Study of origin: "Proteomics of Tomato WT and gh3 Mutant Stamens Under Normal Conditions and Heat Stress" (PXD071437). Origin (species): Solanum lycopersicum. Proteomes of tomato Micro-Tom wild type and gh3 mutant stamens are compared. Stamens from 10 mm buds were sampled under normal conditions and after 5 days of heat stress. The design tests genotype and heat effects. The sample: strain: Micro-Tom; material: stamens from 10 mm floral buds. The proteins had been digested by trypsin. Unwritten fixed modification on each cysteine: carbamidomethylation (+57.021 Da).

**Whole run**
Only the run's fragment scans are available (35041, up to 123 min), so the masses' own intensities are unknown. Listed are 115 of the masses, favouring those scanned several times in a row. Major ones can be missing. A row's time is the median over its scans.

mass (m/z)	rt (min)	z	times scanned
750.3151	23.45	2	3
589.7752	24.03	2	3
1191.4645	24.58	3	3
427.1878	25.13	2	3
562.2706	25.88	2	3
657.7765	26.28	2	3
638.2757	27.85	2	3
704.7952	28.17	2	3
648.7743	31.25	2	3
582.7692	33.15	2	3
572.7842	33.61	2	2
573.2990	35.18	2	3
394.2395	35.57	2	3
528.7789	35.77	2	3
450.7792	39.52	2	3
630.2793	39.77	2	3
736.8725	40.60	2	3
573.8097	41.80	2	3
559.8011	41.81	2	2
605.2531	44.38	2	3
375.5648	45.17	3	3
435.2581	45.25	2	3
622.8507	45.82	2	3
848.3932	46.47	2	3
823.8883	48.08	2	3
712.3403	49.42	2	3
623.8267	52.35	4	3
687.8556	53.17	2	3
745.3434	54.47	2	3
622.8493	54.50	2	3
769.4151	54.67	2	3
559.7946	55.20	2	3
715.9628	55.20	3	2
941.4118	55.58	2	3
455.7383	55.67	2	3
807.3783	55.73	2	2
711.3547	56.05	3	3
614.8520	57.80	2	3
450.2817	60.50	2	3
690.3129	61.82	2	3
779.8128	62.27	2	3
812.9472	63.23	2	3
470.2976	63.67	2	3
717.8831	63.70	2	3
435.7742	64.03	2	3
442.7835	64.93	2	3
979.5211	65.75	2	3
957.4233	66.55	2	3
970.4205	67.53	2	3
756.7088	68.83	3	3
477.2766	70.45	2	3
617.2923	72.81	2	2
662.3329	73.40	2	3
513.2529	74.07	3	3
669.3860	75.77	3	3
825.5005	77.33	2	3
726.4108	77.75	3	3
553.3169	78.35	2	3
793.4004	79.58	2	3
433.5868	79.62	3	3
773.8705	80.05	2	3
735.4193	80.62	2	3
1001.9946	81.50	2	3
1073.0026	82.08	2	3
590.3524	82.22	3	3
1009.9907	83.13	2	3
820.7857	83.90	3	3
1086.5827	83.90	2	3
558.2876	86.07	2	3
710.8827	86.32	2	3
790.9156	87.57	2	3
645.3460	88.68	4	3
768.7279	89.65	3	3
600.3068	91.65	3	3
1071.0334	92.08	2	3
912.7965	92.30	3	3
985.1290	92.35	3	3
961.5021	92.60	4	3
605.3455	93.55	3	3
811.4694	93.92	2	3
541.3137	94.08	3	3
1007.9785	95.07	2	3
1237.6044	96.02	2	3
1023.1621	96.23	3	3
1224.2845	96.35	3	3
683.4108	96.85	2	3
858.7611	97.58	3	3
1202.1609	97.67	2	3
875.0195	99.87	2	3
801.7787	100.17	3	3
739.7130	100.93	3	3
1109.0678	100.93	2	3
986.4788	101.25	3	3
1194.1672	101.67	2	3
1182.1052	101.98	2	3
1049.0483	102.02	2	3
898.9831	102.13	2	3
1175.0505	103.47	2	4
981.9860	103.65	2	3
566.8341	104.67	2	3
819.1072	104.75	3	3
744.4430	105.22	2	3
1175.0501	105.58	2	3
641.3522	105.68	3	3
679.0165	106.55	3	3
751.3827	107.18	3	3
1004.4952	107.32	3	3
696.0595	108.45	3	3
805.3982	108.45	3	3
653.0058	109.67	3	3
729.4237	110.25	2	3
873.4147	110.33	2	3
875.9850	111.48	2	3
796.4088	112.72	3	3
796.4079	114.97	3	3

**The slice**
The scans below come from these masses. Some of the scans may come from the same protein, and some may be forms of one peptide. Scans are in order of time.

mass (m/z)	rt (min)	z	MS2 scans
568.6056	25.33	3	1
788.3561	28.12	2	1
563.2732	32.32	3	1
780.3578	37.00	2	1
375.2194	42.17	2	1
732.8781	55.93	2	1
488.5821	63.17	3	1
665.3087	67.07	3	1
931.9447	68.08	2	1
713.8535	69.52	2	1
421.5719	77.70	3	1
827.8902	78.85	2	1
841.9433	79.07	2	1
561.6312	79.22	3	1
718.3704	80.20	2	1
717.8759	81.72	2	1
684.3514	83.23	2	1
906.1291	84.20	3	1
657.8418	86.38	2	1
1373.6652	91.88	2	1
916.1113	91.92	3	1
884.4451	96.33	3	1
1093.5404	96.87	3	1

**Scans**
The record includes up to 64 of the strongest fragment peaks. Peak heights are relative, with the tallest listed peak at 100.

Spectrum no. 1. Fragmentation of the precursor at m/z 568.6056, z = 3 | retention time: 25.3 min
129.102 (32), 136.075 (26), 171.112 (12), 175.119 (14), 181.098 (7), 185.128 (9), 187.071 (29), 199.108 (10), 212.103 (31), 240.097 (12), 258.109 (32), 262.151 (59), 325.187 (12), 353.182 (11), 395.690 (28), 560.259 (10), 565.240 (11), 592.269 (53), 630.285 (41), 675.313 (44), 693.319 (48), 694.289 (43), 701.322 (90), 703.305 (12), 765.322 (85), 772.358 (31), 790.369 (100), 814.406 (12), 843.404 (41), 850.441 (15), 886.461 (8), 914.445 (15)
Fragment assignments: 171.112 [internal-PT-CO] | 175.119 [y1] | 181.098 [internal-PT-H2O] | 187.071 [internal-AD] | 199.108 [internal-PT] | 262.151 [y2] | 395.690 [y8++] | 592.269 [y6] | 675.313 [b7] | 693.319 [y7] | 790.369 [y8] | 843.404 [b9] | 850.441 [b10-CH4SO] | 914.445 [b10]
Best candidate: KVGM(+15.99)ADGPAAPTSGADSR (0.90)
Protein: Uncharacterized protein (A0A3Q7FTM5)

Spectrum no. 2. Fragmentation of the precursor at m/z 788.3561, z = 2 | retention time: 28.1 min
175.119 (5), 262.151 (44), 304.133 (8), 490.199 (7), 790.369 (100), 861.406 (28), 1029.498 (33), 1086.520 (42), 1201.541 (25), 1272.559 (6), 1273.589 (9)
Compared with scan 1, this peptide measures about 128.10 Da lighter. Recurring here: that scan's y1, y2 and y8.
Fragment assignments: 175.119 [y1] | 262.151 [y2] | 304.133 [b3] | 490.199 [b5] | 790.369 [y8] | 861.406 [y9] | 1029.498 [y11] | 1086.520 [y12] | 1201.541 [y13]
Best candidate: VGM(+15.99)ADGPAAPTSGADSR (0.99)
Protein: Uncharacterized protein (A0A3Q7FTM5)

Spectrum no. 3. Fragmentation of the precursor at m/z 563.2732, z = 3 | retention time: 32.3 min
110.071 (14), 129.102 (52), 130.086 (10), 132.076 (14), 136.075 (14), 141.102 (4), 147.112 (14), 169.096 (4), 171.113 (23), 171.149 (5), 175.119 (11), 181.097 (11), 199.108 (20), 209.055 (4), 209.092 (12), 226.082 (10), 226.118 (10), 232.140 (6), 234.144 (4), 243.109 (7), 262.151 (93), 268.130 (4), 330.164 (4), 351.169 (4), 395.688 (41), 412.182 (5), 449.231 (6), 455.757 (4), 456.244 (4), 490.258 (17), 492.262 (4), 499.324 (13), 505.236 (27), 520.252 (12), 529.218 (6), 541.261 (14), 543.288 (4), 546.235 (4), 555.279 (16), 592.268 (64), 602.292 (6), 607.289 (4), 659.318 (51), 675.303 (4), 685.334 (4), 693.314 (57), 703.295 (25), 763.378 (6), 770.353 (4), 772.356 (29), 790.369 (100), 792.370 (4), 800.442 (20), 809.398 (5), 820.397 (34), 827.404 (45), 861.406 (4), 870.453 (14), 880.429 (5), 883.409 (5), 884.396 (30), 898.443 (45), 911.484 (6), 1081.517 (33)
Relative to scan 1, the neutral mass is about 16.00 Da lighter. Shared peaks include scan 1's y1, y2, y6, y7, y8 and y8++. Moved by the same mass: that scan's b7 to 659.318, b9 to 827.404, b10 to 898.443.
Fragment assignments: 141.102 [internal-PA-CO] | 169.096 [internal-PA] | 171.113 [internal-PT-CO] | 175.119 [y1] | 181.097 [internal-PT-H2O] | 199.108 [internal-PT] | 226.118 [internal-GPA] | 262.151 [y2] | 330.164 [b7++] | 395.688 [y8++] | 505.236 [y5] | 592.268 [y6] | 602.292 [b6] | 659.318 [b7] | 675.303 [y7-H2O] | 693.314 [y7] | 772.356 [y8-H2O] | 790.369 [y8] | 809.398 [b9-H2O] | 827.404 [b9] | 861.406 [y9] | 870.453 [a10] | 880.429 [b10-H2O] | 898.443 [b10]
Best candidate: KVGMADGPAAPTSGADSR (0.99)
Protein: Uncharacterized protein (A0A3Q7FTM5)
Likely co-fragmented peptide: NQGGYDM(+15.99)LGR/2 at m/z 563.75, with 232.140 [y2] | 243.109 [b2] | 492.262 [y4] | 607.289 [y5] | 770.353 [y6] | 884.396 [y8]

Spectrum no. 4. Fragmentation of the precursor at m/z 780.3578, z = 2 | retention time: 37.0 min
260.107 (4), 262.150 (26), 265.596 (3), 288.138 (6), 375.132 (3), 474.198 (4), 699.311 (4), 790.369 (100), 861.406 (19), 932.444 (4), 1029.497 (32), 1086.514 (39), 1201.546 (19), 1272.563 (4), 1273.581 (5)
Relative to scan 2, the neutral mass is about 16.00 Da lighter. Recurring here: scan 2's y2, y8, y9, y11, y12 and y13. Moved by the same mass: scan 2's b3 to 288.138, b5 to 474.198.
Fragment assignments: 260.107 [internal-GMA] | 262.150 [y2] | 288.138 [b3] | 375.132 [internal-GMAD] | 474.198 [b5] | 699.311 [b8] | 790.369 [y8] | 861.406 [y9] | 932.444 [y10] | 1029.497 [y11] | 1086.514 [y12] | 1201.546 [y13]
Best candidate: VGMADGPAAPTSGADSR (0.99)
Protein: Uncharacterized protein (A0A3Q7FTM5)

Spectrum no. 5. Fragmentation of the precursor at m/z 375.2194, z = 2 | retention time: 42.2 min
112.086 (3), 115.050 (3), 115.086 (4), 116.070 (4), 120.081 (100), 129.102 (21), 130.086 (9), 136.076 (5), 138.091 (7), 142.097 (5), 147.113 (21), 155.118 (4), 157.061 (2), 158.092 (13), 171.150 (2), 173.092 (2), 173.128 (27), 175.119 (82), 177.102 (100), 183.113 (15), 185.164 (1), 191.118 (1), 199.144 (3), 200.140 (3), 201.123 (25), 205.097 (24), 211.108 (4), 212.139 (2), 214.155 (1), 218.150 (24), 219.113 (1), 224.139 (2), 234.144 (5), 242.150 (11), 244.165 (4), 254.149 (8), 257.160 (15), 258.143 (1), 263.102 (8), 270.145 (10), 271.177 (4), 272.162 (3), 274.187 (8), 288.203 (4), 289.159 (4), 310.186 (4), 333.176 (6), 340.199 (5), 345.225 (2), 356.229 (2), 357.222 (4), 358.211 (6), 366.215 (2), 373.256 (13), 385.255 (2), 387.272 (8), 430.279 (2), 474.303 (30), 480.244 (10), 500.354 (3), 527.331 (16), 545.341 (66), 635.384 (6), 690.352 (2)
Fragment assignments: 112.086 [imm. R-NH3] | 120.081 [imm. F] | 158.092 [y1-NH3] | 171.150 [internal-VV-CO] | 173.092 [internal-AT] | 173.128 [internal-TV-CO] | 175.119 [y1] | 177.102 [a2] | 183.113 [internal-TV-H2O] | 191.118 [internal-FA-CO] | 199.144 [internal-VV] | 201.123 [internal-TV] | 205.097 [b2] | 219.113 [internal-FA] | 254.149 [internal-ATV-H2O] | 257.160 [y2-NH3] | 272.162 [internal-ATV] | 274.187 [y2] | 356.229 [y3-NH3] | 366.215 [prec-H2O++] | 373.256 [y3] | 474.303 [y4] | 527.331 [y5-H2O] | 545.341 [y5]
Best candidate: GFATVVR (0.99)
Protein: Uncharacterized protein (A0A3Q7FTM5)

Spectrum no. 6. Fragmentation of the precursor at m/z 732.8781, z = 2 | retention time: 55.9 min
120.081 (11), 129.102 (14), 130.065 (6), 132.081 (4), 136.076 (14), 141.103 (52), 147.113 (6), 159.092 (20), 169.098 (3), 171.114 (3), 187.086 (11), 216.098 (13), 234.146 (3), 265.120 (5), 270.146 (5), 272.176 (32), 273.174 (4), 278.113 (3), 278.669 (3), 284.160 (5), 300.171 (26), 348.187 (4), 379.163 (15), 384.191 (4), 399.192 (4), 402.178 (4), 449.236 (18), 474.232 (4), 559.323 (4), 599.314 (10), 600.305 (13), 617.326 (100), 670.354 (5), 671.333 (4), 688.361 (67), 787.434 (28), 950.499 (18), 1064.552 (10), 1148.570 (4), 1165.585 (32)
Fragment assignments: 129.102 [y1-H2O] | 136.076 [imm. Y] | 141.103 [internal-AP-CO] | 147.113 [y1] | 159.092 [imm. W] | 169.098 [internal-AP] | 171.114 [internal-VA] | 216.098 [internal-TN] | 234.146 [y2] | 270.146 [internal-PAT] | 272.176 [a2] | 278.113 [internal-NY] | 300.171 [b2] | 348.187 [y3] | 379.163 [internal-TNY] | 384.191 [internal-PATN] | 402.178 [internal-WTN] | 449.236 [y4] | 599.314 [y6-H2O] | 600.305 [y6-NH3] | 617.326 [y6] | 670.354 [y7-H2O] | 671.333 [y7-NH3] | 688.361 [y7] | 787.434 [y8] | 950.499 [y9] | 1064.552 [y10] | 1148.570 [y11-NH3] | 1165.585 [y11]
Best candidate: IWTNYVAPATNSK (0.99)
Protein: Uncharacterized protein (A0A3Q7FTM5)

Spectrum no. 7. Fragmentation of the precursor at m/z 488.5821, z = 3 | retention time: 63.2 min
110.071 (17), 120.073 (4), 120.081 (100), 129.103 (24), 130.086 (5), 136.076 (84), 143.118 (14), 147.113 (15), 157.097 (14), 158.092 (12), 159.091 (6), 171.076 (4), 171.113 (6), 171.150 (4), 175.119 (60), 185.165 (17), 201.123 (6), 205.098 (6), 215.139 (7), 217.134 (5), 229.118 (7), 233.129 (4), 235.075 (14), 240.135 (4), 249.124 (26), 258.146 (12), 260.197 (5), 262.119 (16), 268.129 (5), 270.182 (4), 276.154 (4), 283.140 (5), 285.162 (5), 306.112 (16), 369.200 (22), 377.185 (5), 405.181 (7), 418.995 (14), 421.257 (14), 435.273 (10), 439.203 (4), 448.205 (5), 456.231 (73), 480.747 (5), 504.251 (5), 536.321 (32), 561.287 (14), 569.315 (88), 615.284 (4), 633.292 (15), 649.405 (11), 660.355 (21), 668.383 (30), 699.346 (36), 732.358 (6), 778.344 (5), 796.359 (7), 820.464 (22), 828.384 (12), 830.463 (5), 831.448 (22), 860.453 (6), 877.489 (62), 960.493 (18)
Fragment assignments: 110.071 [imm. H] | 136.076 [imm. Y] | 143.118 [internal-AV-CO] | 158.092 [y1-NH3] | 171.076 [b2-CH4SO] | 171.113 [internal-AV] | 175.119 [y1] | 201.123 [internal-LS] | 229.118 [internal-VE] | 235.075 [b2] | 240.135 [internal-SAV-H2O] | 258.146 [internal-SAV] | 270.182 [internal-AVV] | 276.154 [y5-H2O++] | 285.162 [y5++] | 306.112 [b3] | 369.200 [y3] | 377.185 [a4] | 405.181 [b4] | 439.203 [y4-NH3] | 456.231 [y4] | 480.747 [y8++] | 504.251 [b5] | 569.315 [y5] | 615.284 [b6-H2O] | 633.292 [b6] | 668.383 [y6] | 732.358 [b7-CH4SO] | 778.344 [b7-H2O] | 796.359 [b7] | 831.448 [y7] | 960.493 [y8]
Best candidate: M(+15.99)SAVVEYVLSGHR (0.99)
Protein: Uncharacterized protein (A0A3Q7FTM5)

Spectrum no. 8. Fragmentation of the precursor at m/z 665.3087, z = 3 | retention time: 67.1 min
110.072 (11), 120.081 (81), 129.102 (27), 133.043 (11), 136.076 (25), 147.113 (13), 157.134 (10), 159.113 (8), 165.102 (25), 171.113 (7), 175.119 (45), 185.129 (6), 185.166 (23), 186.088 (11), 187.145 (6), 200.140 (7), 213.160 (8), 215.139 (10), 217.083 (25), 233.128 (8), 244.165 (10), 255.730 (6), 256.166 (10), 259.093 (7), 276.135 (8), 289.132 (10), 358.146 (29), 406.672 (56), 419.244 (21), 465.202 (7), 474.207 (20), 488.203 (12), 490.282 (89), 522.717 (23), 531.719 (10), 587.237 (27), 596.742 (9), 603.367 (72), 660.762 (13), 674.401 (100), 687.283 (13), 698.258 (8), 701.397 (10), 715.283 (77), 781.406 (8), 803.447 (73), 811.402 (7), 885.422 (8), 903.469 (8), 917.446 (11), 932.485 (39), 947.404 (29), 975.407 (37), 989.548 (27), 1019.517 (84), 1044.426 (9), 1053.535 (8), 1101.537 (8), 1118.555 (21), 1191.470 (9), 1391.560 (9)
Fragment assignments: 133.043 [a1] | 136.076 [imm. Y] | 157.134 [internal-AI-CO] | 175.119 [y1] | 185.129 [internal-AI] | 217.083 [internal-SE] | 256.166 [internal-AIA] | 259.093 [internal-EE] | 289.132 [y2-NH3] | 358.146 [b6++] | 406.672 [b7++] | 419.244 [y3] | 488.203 [b8++] | 490.282 [y4] | 522.717 [b9-H2O++] | 531.719 [b9++] | 587.237 [b10-H2O++] | 603.367 [y5] | 660.762 [b11++] | 674.401 [y6] | 687.283 [b12-H2O++] | 698.258 [b6-NH3] | 715.283 [b6] | 803.447 [y7] | 917.446 [y16++] | 932.485 [y8] | 947.404 [a8] | 975.407 [b8] | 1019.517 [y9] | 1044.426 [b9-H2O] | 1191.470 [b10] | 1391.560 [b12]
Best candidate: CPGRDEPYSEEAIALMR (0.99)
Protein: Uncharacterized protein (A0A3Q7FTM5)

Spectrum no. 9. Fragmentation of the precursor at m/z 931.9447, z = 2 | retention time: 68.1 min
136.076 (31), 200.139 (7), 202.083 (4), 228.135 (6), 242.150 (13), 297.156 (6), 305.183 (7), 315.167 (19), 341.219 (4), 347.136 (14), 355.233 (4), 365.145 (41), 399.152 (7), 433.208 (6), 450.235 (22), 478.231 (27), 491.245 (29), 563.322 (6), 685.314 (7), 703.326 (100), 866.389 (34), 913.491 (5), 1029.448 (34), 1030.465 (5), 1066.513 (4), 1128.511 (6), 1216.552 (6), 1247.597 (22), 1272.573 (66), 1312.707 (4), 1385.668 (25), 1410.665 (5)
Fragment assignments: 136.076 [imm. Y] | 200.139 [y2-H2O] | 202.083 [internal-SN] | 228.135 [internal-NL] | 297.156 [internal-SNL-H2O] | 305.183 [y3] | 315.167 [internal-SNL] | 341.219 [internal-NLI] | 347.136 [b3-H2O] | 365.145 [b3] | 399.152 [internal-PDGE] | 450.235 [a4] | 478.231 [b4] | 491.245 [y5] | 685.314 [y7-H2O] | 703.326 [y7] | 866.389 [y8] | 1029.448 [y9] | 1128.511 [y10] | 1272.573 [y12] | 1385.668 [y13]
Best candidate: YSNLIGSVYYPDGESAK (0.99)
Protein: Uncharacterized protein (A0A3Q7FTM5)

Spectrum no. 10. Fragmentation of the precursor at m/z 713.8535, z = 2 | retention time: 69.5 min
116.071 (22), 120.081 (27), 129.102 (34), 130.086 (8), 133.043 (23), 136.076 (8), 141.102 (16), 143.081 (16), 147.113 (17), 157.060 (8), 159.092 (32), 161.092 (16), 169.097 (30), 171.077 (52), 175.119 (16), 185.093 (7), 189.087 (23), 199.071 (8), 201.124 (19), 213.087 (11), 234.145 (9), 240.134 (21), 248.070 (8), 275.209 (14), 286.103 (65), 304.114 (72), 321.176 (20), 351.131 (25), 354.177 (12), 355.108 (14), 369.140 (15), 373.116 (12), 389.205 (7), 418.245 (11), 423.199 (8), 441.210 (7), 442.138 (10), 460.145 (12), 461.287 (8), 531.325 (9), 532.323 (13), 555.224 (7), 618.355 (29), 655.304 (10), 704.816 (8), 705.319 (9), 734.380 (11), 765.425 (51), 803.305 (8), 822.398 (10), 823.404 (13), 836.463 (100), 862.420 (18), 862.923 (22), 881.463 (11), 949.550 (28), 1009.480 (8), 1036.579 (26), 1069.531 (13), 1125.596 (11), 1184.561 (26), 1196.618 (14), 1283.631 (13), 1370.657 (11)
Fragment assignments: 120.081 [imm. F] | 133.043 [imm. C(cam)] | 175.119 [y1] | 213.087 [b2-H2O] | 373.116 [b3-H2O] | 418.245 [y4] | 460.145 [b4-H2O] | 531.325 [y5] | 618.355 [y6] | 765.425 [y7] | 836.463 [y8] | 949.550 [y9] | 1009.480 [b9] | 1036.579 [y10] | 1196.618 [y11]
Best candidate: ETCSIAFSISGVR (0.99)
Protein: Uncharacterized protein (A0A3Q7FTM5)

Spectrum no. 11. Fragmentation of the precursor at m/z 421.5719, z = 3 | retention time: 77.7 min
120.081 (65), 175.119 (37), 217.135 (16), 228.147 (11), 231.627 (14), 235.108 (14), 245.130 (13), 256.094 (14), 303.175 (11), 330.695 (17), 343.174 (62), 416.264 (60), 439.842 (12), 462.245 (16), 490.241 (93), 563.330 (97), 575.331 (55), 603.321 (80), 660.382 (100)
Fragment assignments: 120.081 [imm. F] | 175.119 [y1] | 217.135 [internal-PF-CO] | 228.147 [b2] | 245.130 [internal-PF] | 303.175 [y2] | 330.695 [y5++] | 343.174 [b3] | 416.264 [y3] | 462.245 [a4] | 490.241 [b4] | 563.330 [y4] | 575.331 [a5] | 603.321 [b5] | 660.382 [y5]
Best candidate: ARDFLPFLQR (0.99)
Protein: Uncharacterized protein (A0A3Q7FTM5)

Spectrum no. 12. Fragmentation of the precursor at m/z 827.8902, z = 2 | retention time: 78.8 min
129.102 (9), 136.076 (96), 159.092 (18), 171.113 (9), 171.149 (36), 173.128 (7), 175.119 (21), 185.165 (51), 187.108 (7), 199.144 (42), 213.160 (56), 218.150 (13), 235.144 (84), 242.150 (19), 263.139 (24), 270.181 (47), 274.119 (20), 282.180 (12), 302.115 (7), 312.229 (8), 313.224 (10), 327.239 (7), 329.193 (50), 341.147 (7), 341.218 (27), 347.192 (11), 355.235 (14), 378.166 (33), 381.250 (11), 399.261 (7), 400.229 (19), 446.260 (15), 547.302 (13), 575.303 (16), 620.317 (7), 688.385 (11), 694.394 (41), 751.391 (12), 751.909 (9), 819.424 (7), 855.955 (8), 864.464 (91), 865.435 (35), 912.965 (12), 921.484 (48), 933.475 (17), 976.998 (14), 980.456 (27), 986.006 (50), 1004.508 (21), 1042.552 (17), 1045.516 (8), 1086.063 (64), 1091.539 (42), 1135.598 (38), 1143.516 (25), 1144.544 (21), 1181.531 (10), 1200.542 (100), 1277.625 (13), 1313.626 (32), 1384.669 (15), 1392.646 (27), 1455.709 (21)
Fragment assignments: 129.102 [y1-H2O] | 136.076 [imm. Y] | 159.092 [imm. W] | 218.150 [y2] | 235.144 [a2] | 263.139 [b2] | 347.192 [y3] | 378.166 [b3] | 446.260 [y4] | 575.303 [y5] | 688.385 [y6] | 819.424 [y7] | 933.475 [y8] | 1004.508 [y9] | 1091.539 [y10] | 1277.625 [y11] | 1392.646 [y12]
Best candidate: YVDWSANMLEVEAK (0.99)
Protein: Uncharacterized protein (A0A3Q7FTM5)
Likely co-fragmented peptide: VVAALGYDNGFFAPGR/2 at m/z 827.42, with 175.119 [y1] | 199.144 [b2] | 270.181 [b3] | 329.193 [y3] | 341.218 [b4] | 400.229 [y4] | 547.302 [y5] | 751.391 [y7] | 865.435 [y8] | 980.456 [y9] | 1143.516 [y10] | 1200.542 [y11] | 1313.626 [y12] | 1384.669 [y13] | 1455.709 [y14]

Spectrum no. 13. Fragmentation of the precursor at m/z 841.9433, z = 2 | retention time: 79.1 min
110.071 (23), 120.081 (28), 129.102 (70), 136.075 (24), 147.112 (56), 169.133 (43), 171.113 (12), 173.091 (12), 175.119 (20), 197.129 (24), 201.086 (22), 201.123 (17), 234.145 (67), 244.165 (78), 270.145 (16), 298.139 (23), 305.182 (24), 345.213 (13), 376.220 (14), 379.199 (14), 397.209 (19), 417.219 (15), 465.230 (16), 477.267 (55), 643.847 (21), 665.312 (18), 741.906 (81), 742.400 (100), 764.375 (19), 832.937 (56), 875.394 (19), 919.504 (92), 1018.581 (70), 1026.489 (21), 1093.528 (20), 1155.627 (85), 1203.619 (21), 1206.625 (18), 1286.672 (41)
Fragment assignments: 110.071 [imm. H] | 129.102 [y1-H2O] | 147.112 [y1] | 169.133 [internal-PV-CO] | 173.091 [a2] | 197.129 [internal-PV] | 201.086 [b2] | 201.123 [internal-VT] | 234.145 [y2] | 270.145 [a3] | 298.139 [b3] | 305.182 [y3] | 376.220 [y4] | 379.199 [b4-H2O] | 397.209 [b4] | 465.230 [internal-PVMH] | 477.267 [y5] | 643.847 [y12++] | 665.312 [b6] | 741.906 [y14++] | 764.375 [b7] | 832.937 [prec-H2O++] | 919.504 [y9] | 1018.581 [y10] | 1093.528 [b10] | 1155.627 [y11] | 1206.625 [b11] | 1286.672 [y12]
Best candidate: EAPVMHVTDLLTAASK (0.99)
Protein: Uncharacterized protein (A0A3Q7FTM5)

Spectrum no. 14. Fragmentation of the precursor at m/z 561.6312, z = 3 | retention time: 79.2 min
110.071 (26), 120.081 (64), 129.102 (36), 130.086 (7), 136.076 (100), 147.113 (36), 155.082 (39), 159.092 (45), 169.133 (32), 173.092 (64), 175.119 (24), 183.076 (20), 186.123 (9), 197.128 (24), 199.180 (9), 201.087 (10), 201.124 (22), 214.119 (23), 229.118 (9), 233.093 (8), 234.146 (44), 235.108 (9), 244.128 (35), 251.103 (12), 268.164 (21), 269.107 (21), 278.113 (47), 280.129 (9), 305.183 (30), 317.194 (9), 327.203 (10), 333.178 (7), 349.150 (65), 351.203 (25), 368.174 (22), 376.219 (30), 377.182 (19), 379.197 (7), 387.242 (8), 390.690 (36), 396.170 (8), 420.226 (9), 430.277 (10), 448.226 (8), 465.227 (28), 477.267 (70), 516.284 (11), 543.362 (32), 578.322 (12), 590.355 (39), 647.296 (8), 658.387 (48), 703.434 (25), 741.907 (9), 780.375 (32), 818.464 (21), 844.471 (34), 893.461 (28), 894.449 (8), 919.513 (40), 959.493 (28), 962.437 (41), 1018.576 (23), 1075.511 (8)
Same neutral mass as scan 13, at another charge and at about the same time. The peaks in common include that scan's y1, y2, y3, y4, y5, y9, y10 and y14++.
Fragment assignments: 110.071 [imm. H] | 129.102 [y1-H2O] | 130.086 [y1-NH3] | 147.113 [y1] | 173.092 [a2] | 183.076 [b2-H2O] | 201.087 [b2] | 234.146 [y2] | 244.128 [internal-TAA] | 268.164 [internal-APV] | 280.129 [b3-H2O] | 305.183 [y3] | 368.174 [internal-VMH] | 376.219 [y4] | 379.197 [b4-H2O] | 465.227 [internal-PVMH] | 477.267 [y5] | 578.322 [y11++] | 590.355 [y6] | 647.296 [b6-H2O] | 703.434 [y7] | 741.907 [y14++] | 818.464 [y8] | 919.513 [y9] | 962.437 [b9-H2O] | 1018.576 [y10] | 1075.511 [b10-H2O]
Best candidate: EAPVMHVTDLLTAASK (0.99)
Protein: Uncharacterized protein (A0A3Q7FTM5)

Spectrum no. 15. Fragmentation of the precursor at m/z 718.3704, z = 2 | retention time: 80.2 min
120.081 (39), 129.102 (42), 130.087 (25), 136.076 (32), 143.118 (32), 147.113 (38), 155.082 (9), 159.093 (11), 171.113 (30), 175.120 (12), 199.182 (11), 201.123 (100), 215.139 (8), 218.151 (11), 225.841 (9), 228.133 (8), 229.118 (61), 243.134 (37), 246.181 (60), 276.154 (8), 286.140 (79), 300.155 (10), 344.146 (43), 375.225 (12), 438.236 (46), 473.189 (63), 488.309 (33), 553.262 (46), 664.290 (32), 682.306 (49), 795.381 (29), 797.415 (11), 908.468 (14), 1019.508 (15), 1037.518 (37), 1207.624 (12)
Fragment assignments: 129.102 [y1-H2O] | 130.087 [y1-NH3] | 136.076 [imm. Y] | 143.118 [internal-LG-CO] | 147.113 [y1] | 171.113 [internal-LG] | 201.123 [a2] | 215.139 [internal-LE-CO] | 218.151 [y2] | 229.118 [b2] | 243.134 [internal-LE] | 286.140 [b3] | 300.155 [internal-GLE] | 438.236 [y4] | 553.262 [y5] | 664.290 [y6-H2O] | 682.306 [y6] | 795.381 [y7] | 908.468 [y8] | 1019.508 [y9-H2O] | 1037.518 [y9] | 1207.624 [y11]
Best candidate: DLGLELIEN(+0.98)GYAK (0.99)
Protein: Uncharacterized protein (A0A3Q7FTM5)

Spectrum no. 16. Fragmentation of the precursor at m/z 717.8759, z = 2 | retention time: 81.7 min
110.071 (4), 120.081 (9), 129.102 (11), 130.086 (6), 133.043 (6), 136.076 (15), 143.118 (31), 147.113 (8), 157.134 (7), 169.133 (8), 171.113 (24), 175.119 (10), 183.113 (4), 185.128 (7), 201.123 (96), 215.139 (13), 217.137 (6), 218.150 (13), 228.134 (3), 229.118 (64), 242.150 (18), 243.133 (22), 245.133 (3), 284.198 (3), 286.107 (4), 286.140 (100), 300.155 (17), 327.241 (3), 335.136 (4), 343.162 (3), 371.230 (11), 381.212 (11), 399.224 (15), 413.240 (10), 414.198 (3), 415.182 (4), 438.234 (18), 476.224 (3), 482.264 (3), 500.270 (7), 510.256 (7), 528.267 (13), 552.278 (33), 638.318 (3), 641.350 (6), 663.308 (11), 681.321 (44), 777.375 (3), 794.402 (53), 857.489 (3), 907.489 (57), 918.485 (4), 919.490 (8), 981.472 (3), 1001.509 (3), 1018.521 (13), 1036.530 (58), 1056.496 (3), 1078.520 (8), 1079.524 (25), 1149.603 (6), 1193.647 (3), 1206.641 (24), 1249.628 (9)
Compared with scan 15, the neutral mass is about 0.99 Da lighter. Shared peaks include scan 15's b2, b3, y1, y2 and y4. Shifted by that mass: that scan's y5 to 552.278, y6 to 681.321, y7 to 794.402, y8 to 907.489, y9 to 1036.530.
Fragment assignments: 129.102 [y1-H2O] | 130.086 [y1-NH3] | 136.076 [imm. Y] | 143.118 [internal-LG-CO] | 147.113 [y1] | 171.113 [internal-LG] | 201.123 [a2] | 215.139 [internal-LE-CO] | 218.150 [y2] | 229.118 [b2] | 243.133 [internal-LE] | 284.198 [internal-LGL] | 286.140 [b3] | 300.155 [internal-GLE] | 335.136 [internal-NGY] | 371.230 [a4] | 381.212 [y3] | 399.224 [b4] | 413.240 [internal-LGLE] | 414.198 [internal-IENG] | 438.234 [y4] | 500.270 [a5] | 510.256 [b5-H2O] | 528.267 [b5] | 552.278 [y5] | 641.350 [b6] | 663.308 [y6-H2O] | 681.321 [y6] | 777.375 [y7-NH3] | 794.402 [y7] | 907.489 [y8] | 1018.521 [y9-H2O] | 1036.530 [y9] | 1206.641 [y11]
Best candidate: DLGLELIENGYAK (0.99)
Protein: Uncharacterized protein (A0A3Q7FTM5)

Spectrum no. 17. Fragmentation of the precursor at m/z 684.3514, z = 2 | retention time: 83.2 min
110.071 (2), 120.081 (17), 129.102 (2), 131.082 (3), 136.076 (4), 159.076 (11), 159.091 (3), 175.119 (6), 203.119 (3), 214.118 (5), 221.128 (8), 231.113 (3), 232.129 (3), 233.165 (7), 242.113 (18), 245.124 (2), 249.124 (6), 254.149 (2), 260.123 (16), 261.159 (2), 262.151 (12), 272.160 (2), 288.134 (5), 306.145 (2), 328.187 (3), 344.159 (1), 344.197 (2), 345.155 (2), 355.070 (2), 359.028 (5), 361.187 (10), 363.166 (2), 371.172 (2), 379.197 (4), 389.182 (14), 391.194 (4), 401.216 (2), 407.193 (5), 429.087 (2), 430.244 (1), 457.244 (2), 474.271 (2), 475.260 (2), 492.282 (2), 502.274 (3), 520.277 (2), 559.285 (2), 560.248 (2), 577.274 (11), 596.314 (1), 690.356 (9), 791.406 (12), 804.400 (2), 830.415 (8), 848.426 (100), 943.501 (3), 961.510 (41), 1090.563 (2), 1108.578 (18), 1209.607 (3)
Fragment assignments: 120.081 [imm. F] | 131.082 [a2] | 159.076 [b2] | 159.091 [imm. W] | 175.119 [y1] | 221.128 [internal-TF-CO] | 231.113 [internal-TF-H2O] | 232.129 [a3] | 233.165 [internal-FI-CO] | 242.113 [b3-H2O] | 245.124 [y2-NH3] | 249.124 [internal-TF] | 254.149 [internal-IGT-H2O] | 260.123 [b3] | 261.159 [internal-FI] | 262.151 [y2] | 272.160 [internal-IGT] | 288.134 [internal-GTF-H2O] | 306.145 [internal-GTF] | 379.197 [a4] | 389.182 [b4-H2O] | 391.194 [y3] | 401.216 [internal-TLW] | 407.193 [b4] | 492.282 [a5] | 520.277 [b5] | 559.285 [b6-H2O] | 560.248 [y4-NH3] | 577.274 [y4] | 596.314 [y10-H2O++] | 690.356 [y5] | 791.406 [y6] | 830.415 [y7-H2O] | 848.426 [y7] | 943.501 [y8-H2O] | 961.510 [y8] | 1090.563 [y9-H2O] | 1108.578 [y9]
Best candidate: TGTFIGTLWESR (0.99)
Protein: Uncharacterized protein (A0A3Q7FTM5)

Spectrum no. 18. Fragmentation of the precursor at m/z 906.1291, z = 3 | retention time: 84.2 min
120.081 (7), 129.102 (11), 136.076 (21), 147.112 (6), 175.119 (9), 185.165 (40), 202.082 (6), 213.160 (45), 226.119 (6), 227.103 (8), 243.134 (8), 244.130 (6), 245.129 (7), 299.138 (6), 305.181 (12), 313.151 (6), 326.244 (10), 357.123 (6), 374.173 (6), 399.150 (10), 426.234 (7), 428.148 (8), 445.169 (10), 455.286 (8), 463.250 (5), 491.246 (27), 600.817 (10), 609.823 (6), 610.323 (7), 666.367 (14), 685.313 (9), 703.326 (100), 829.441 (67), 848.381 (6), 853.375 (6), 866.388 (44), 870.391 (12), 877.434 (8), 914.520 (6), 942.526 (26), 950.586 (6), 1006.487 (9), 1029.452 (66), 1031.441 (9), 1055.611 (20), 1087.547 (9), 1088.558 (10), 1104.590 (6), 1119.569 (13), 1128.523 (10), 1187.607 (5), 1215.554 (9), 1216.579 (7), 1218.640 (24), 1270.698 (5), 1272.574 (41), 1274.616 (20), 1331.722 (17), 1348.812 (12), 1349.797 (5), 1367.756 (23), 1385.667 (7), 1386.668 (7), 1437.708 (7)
Compared with scan 9, the neutral mass is about 853.49 Da heavier. The peaks in common include scan 9's y3, y5, y7, y8, y9, y10, y12 and y13. Shifted by that mass: that scan's b3 to 1218.640 (b11 here), b4 to 1331.722 (b12 here).
Fragment assignments: 129.102 [y1-H2O] | 136.076 [imm. Y] | 147.112 [y1] | 185.165 [a2] | 202.082 [internal-SN] | 213.160 [b2] | 243.134 [internal-LE] | 244.130 [internal-DK] | 305.181 [y3] | 326.244 [b3] | 399.150 [internal-PDGE] | 455.286 [b4] | 491.246 [y5] | 600.817 [b11-H2O++] | 609.823 [b11++] | 610.323 [b11++ M+1] | 666.367 [b12++] | 685.313 [y7-H2O] | 703.326 [y7] | 848.381 [y8-H2O] | 866.388 [y8] | 1029.452 [y9] | 1104.590 [b10] | 1128.523 [y10] | 1215.554 [y11] | 1218.640 [b11] | 1272.574 [y12] | 1331.722 [b12] | 1385.667 [y13] | 1386.668 [y13 M+1]
Best candidate: IVLEGVDKYSNLIGSVYYPDGESAK (0.99)
Protein: Uncharacterized protein (A0A3Q7FTM5)

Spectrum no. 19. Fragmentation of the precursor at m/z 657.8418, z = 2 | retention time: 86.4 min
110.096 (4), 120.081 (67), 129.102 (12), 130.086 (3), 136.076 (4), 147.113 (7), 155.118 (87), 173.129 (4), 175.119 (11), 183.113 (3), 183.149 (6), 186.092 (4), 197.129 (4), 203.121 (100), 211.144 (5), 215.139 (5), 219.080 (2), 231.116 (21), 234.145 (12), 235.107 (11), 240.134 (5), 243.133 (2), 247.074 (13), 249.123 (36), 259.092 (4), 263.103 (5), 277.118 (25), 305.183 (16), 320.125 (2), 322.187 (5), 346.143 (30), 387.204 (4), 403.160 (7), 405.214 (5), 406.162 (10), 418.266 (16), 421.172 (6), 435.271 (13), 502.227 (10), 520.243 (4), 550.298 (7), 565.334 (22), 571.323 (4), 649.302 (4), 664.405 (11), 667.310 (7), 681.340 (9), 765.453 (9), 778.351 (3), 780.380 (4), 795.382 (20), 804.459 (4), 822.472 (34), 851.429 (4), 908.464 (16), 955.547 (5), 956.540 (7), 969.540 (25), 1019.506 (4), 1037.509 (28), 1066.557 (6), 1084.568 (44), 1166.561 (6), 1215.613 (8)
Fragment assignments: 120.081 [imm. F] | 129.102 [y1-H2O] | 130.086 [y1-NH3] | 147.113 [y1] | 203.121 [a2] | 219.080 [internal-MD-CO] | 231.116 [b2] | 234.145 [y2] | 235.107 [internal-DF-CO] | 247.074 [internal-MD] | 263.103 [internal-DF] | 305.183 [y3] | 320.125 [internal-DFG] | 346.143 [b3] | 405.214 [internal-FGTV] | 418.266 [y4] | 421.172 [internal-DFGT] | 565.334 [y5] | 664.405 [y6] | 765.453 [y7] | 804.459 [y8-H2O] | 822.472 [y8] | 969.540 [y9] | 1066.557 [y10-H2O] | 1084.568 [y10] | 1215.613 [y11]
Best candidate: VMDFGTVFLASK (0.99)
Protein: Uncharacterized protein (A0A3Q7FTM5)
Likely co-fragmented peptide: FEELNMDLFR/2 at m/z 657.31, with 175.119 [y1] | 277.118 [b2] | 322.187 [y2] | 406.162 [b3] | 435.271 [y3] | 550.298 [y4] | 681.340 [y5] | 795.382 [y6] | 908.464 [y7] | 1037.509 [y8]

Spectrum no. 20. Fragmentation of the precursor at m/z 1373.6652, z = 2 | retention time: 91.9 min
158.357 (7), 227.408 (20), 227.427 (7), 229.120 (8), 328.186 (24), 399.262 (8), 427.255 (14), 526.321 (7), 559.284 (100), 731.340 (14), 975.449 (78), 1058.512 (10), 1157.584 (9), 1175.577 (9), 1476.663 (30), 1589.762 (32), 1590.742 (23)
Fragment assignments: 229.120 [internal-VE] | 328.186 [b3] | 399.262 [a4] | 427.255 [b4] | 526.321 [b5] | 559.284 [y5] | 731.340 [y7] | 975.449 [y9] | 1058.512 [b10] | 1157.584 [b11] | 1175.577 [y11] | 1476.663 [y14] | 1589.762 [y15]
Best candidate: VVEVVSGDCLVIADDSLPFGDPSAER (0.90)
Protein: Uncharacterized protein (A0A3Q7FTM5)

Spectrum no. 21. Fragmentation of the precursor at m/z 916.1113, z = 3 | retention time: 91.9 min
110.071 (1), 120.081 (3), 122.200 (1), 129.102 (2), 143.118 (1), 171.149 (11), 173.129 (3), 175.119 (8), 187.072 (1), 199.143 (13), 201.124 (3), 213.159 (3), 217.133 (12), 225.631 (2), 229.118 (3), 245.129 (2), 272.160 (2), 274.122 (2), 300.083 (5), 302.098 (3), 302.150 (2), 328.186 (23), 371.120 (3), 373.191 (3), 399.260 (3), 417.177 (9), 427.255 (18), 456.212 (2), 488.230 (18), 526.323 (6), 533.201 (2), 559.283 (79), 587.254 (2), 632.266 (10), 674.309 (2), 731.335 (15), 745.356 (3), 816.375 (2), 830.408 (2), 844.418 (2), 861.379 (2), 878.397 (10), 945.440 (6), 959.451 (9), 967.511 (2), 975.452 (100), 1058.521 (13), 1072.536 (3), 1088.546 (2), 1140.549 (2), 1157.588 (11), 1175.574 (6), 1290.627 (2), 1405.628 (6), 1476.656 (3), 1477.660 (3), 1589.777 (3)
The same neutral mass as scan 20, in a different charge state and at about the same time. Shared peaks include that scan's b5, b10, b11, y5, y7, y9, y11 and y14.
Fragment assignments: 120.081 [imm. F] | 171.149 [a2] | 173.129 [internal-SL-CO] | 175.119 [y1] | 187.072 [internal-AD] | 199.143 [b2] | 201.124 [internal-SL] | 213.159 [internal-LV] | 217.133 [internal-PF-CO] | 229.118 [internal-VE] | 245.129 [internal-PF] | 274.122 [internal-CL] | 302.098 [internal-ADD] | 302.150 [internal-PFG] | 328.186 [b3] | 373.191 [internal-CLV] | 399.260 [a4] | 417.177 [internal-PFGD] | 427.255 [b4] | 488.230 [y9++] | 526.323 [b5] | 559.283 [y5] | 674.309 [y6] | 731.335 [y7] | 861.379 [y8-NH3] | 878.397 [y8] | 945.440 [b9] | 975.452 [y9] | 1058.521 [b10] | 1088.546 [y10] | 1157.588 [b11] | 1175.574 [y11] | 1405.628 [y13] | 1476.656 [y14] | 1477.660 [y14 M+1]
Best candidate: VVEVVSGDCLVIADDSLPFGDPSAER (0.98)
Protein: Uncharacterized protein (A0A3Q7FTM5)

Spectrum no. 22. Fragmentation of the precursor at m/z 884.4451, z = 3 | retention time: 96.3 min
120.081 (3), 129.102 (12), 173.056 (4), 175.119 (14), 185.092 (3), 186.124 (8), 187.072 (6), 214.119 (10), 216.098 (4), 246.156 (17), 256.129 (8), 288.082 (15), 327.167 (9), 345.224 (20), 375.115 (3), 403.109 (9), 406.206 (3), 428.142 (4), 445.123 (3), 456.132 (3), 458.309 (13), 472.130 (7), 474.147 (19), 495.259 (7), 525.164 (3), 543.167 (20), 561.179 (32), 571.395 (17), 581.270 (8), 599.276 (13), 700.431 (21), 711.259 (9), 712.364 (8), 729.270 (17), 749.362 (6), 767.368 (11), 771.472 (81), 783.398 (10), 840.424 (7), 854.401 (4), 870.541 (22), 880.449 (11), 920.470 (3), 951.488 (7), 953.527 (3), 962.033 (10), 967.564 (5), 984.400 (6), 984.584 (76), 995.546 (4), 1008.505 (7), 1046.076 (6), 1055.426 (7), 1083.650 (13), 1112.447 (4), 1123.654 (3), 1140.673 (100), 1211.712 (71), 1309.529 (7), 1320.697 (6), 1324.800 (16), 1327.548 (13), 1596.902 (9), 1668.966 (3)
Fragment assignments: 173.056 [b2] | 175.119 [y1] | 185.092 [internal-SP] | 186.124 [internal-VN-CO] | 187.072 [internal-DA] | 214.119 [internal-VN] | 216.098 [internal-SQ] | 246.156 [y2] | 256.129 [internal-ASP] | 288.082 [b3] | 327.167 [internal-ASPA] | 345.224 [y3] | 375.115 [a4] | 403.109 [b4] | 456.132 [b5-H2O] | 458.309 [y4] | 474.147 [b5] | 495.259 [internal-PAPSAA] | 543.167 [b6-H2O] | 561.179 [b6] | 571.395 [y5] | 700.431 [y6] | 711.259 [b8-H2O] | 729.270 [b8] | 771.472 [y7] | 870.541 [y8] | 953.527 [y20-NH3++] | 962.033 [y20++] | 967.564 [y9-NH3] | 984.400 [b11] | 984.584 [y9] | 1046.076 [y22++] | 1055.426 [b12] | 1083.650 [y10] | 1112.447 [b13] | 1123.654 [y11-NH3] | 1140.673 [y11] | 1211.712 [y12] | 1309.529 [b15-H2O] | 1324.800 [y13] | 1327.548 [b15] | 1596.902 [y16]
Best candidate: DGDDASPAPSAAGSQLAGVNVAELLVAR (0.99)
Protein: Uncharacterized protein (A0A3Q7FTM5)

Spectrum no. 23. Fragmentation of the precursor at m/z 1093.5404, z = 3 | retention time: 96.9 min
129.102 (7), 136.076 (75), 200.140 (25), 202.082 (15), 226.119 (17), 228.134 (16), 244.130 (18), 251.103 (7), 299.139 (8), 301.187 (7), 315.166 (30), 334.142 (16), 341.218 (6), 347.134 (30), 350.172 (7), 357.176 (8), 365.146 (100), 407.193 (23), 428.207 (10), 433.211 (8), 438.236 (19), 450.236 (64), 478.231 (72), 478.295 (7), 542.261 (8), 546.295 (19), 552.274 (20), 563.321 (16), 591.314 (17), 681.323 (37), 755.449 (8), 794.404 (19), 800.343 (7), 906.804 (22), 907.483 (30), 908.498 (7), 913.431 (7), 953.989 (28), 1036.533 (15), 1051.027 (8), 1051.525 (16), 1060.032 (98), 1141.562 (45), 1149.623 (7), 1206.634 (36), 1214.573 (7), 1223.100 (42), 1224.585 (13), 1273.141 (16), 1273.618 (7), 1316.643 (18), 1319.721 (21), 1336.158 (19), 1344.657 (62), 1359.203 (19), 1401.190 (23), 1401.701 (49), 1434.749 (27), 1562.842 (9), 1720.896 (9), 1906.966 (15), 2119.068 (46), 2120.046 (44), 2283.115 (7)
Against scan 9, this peptide measures about 1415.72 Da heavier. Recurring here: scan 9's b3 and b4. Shifted by that mass: that scan's y3 to 1720.896 (y16 here), y5 to 1906.966 (y18 here), y7 to 2119.068 (y20 here).
Fragment assignments: 129.102 [y1-H2O] | 136.076 [imm. Y] | 200.140 [y2-H2O] | 202.082 [internal-SN] | 228.134 [internal-NL] | 244.130 [internal-KD] | 251.103 [b2] | 315.166 [internal-SNL] | 341.218 [internal-NLI] | 347.134 [b3-H2O] | 350.172 [internal-SVY] | 357.176 [internal-IEN] | 365.146 [b3] | 407.193 [internal-GSVY] | 438.236 [y4] | 450.236 [a4] | 478.231 [b4] | 552.274 [y5] | 563.321 [a5] | 591.314 [b5] | 681.323 [y6] | 794.404 [y7] | 907.483 [y8] | 953.989 [y18++] | 1036.533 [y9] | 1051.027 [y20-H2O++] | 1051.525 [y20-NH3++] | 1060.032 [y20++] | 1141.562 [y21++] | 1149.623 [y10] | 1206.634 [y11] | 1214.573 [y22-NH3++] | 1223.100 [y22++] | 1319.721 [y12] | 1336.158 [y25-NH3++] | 1344.657 [y25++] | 1401.190 [y26++] | 1401.701 [y26++ M+1] | 1434.749 [y13] | 1562.842 [y14] | 1720.896 [y16] | 1906.966 [y18] | 2119.068 [y20]
Best candidate: YSNLIGSVYYPDGESAKDLGLELIENGYAK (0.99)
Protein: Uncharacterized protein (A0A3Q7FTM5)

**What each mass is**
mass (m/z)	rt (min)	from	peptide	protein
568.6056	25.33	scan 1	KVGM(+15.99)ADGPAAPTSGADSR	Uncharacterized protein (A0A3Q7FTM5)
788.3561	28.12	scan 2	VGM(+15.99)ADGPAAPTSGADSR	Uncharacterized protein (A0A3Q7FTM5)
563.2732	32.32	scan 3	KVGMADGPAAPTSGADSR	Uncharacterized protein (A0A3Q7FTM5)
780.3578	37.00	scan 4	VGMADGPAAPTSGADSR	Uncharacterized protein (A0A3Q7FTM5)
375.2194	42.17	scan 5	GFATVVR	Uncharacterized protein (A0A3Q7FTM5)
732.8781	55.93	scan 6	IWTNYVAPATNSK	Uncharacterized protein (A0A3Q7FTM5)
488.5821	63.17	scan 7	M(+15.99)SAVVEYVLSGHR	Uncharacterized protein (A0A3Q7FTM5)
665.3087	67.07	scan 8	CPGRDEPYSEEAIALMR	Uncharacterized protein (A0A3Q7FTM5)
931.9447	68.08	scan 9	YSNLIGSVYYPDGESAK	Uncharacterized protein (A0A3Q7FTM5)
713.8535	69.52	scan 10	ETCSIAFSISGVR	Uncharacterized protein (A0A3Q7FTM5)
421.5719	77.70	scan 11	ARDFLPFLQR	Uncharacterized protein (A0A3Q7FTM5)
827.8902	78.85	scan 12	YVDWSANMLEVEAK	Uncharacterized protein (A0A3Q7FTM5)
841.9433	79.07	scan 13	EAPVMHVTDLLTAASK	Uncharacterized protein (A0A3Q7FTM5)
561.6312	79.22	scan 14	EAPVMHVTDLLTAASK	Uncharacterized protein (A0A3Q7FTM5)
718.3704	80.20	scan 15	DLGLELIEN(+0.98)GYAK	Uncharacterized protein (A0A3Q7FTM5)
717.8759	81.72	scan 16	DLGLELIENGYAK	Uncharacterized protein (A0A3Q7FTM5)
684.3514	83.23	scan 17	TGTFIGTLWESR	Uncharacterized protein (A0A3Q7FTM5)
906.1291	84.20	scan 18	IVLEGVDKYSNLIGSVYYPDGESAK	Uncharacterized protein (A0A3Q7FTM5)
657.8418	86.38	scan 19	VMDFGTVFLASK	Uncharacterized protein (A0A3Q7FTM5)
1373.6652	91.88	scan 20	VVEVVSGDCLVIADDSLPFGDPSAER	Uncharacterized protein (A0A3Q7FTM5)
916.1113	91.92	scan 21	VVEVVSGDCLVIADDSLPFGDPSAER	Uncharacterized protein (A0A3Q7FTM5)
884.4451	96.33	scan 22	DGDDASPAPSAAGSQLAGVNVAELLVAR	Uncharacterized protein (A0A3Q7FTM5)
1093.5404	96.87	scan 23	YSNLIGSVYYPDGESAKDLGLELIENGYAK	Uncharacterized protein (A0A3Q7FTM5)

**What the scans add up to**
- Scans 1, 2, 3, 4, 5, 6, 7, 8, 9, 10, 11, 12, 13, 14, 15, 16, 17, 18, 19, 20, 21, 22 and 23: 18 peptides of Uncharacterized protein (A0A3Q7FTM5). These scans cover residues 963-1014, 1031-1043, 1054-1079, 1129-1193, 1226-1241, 1243-1252, 1256-1268, 1276-1305 and 1323-1334 of its 1659 residues.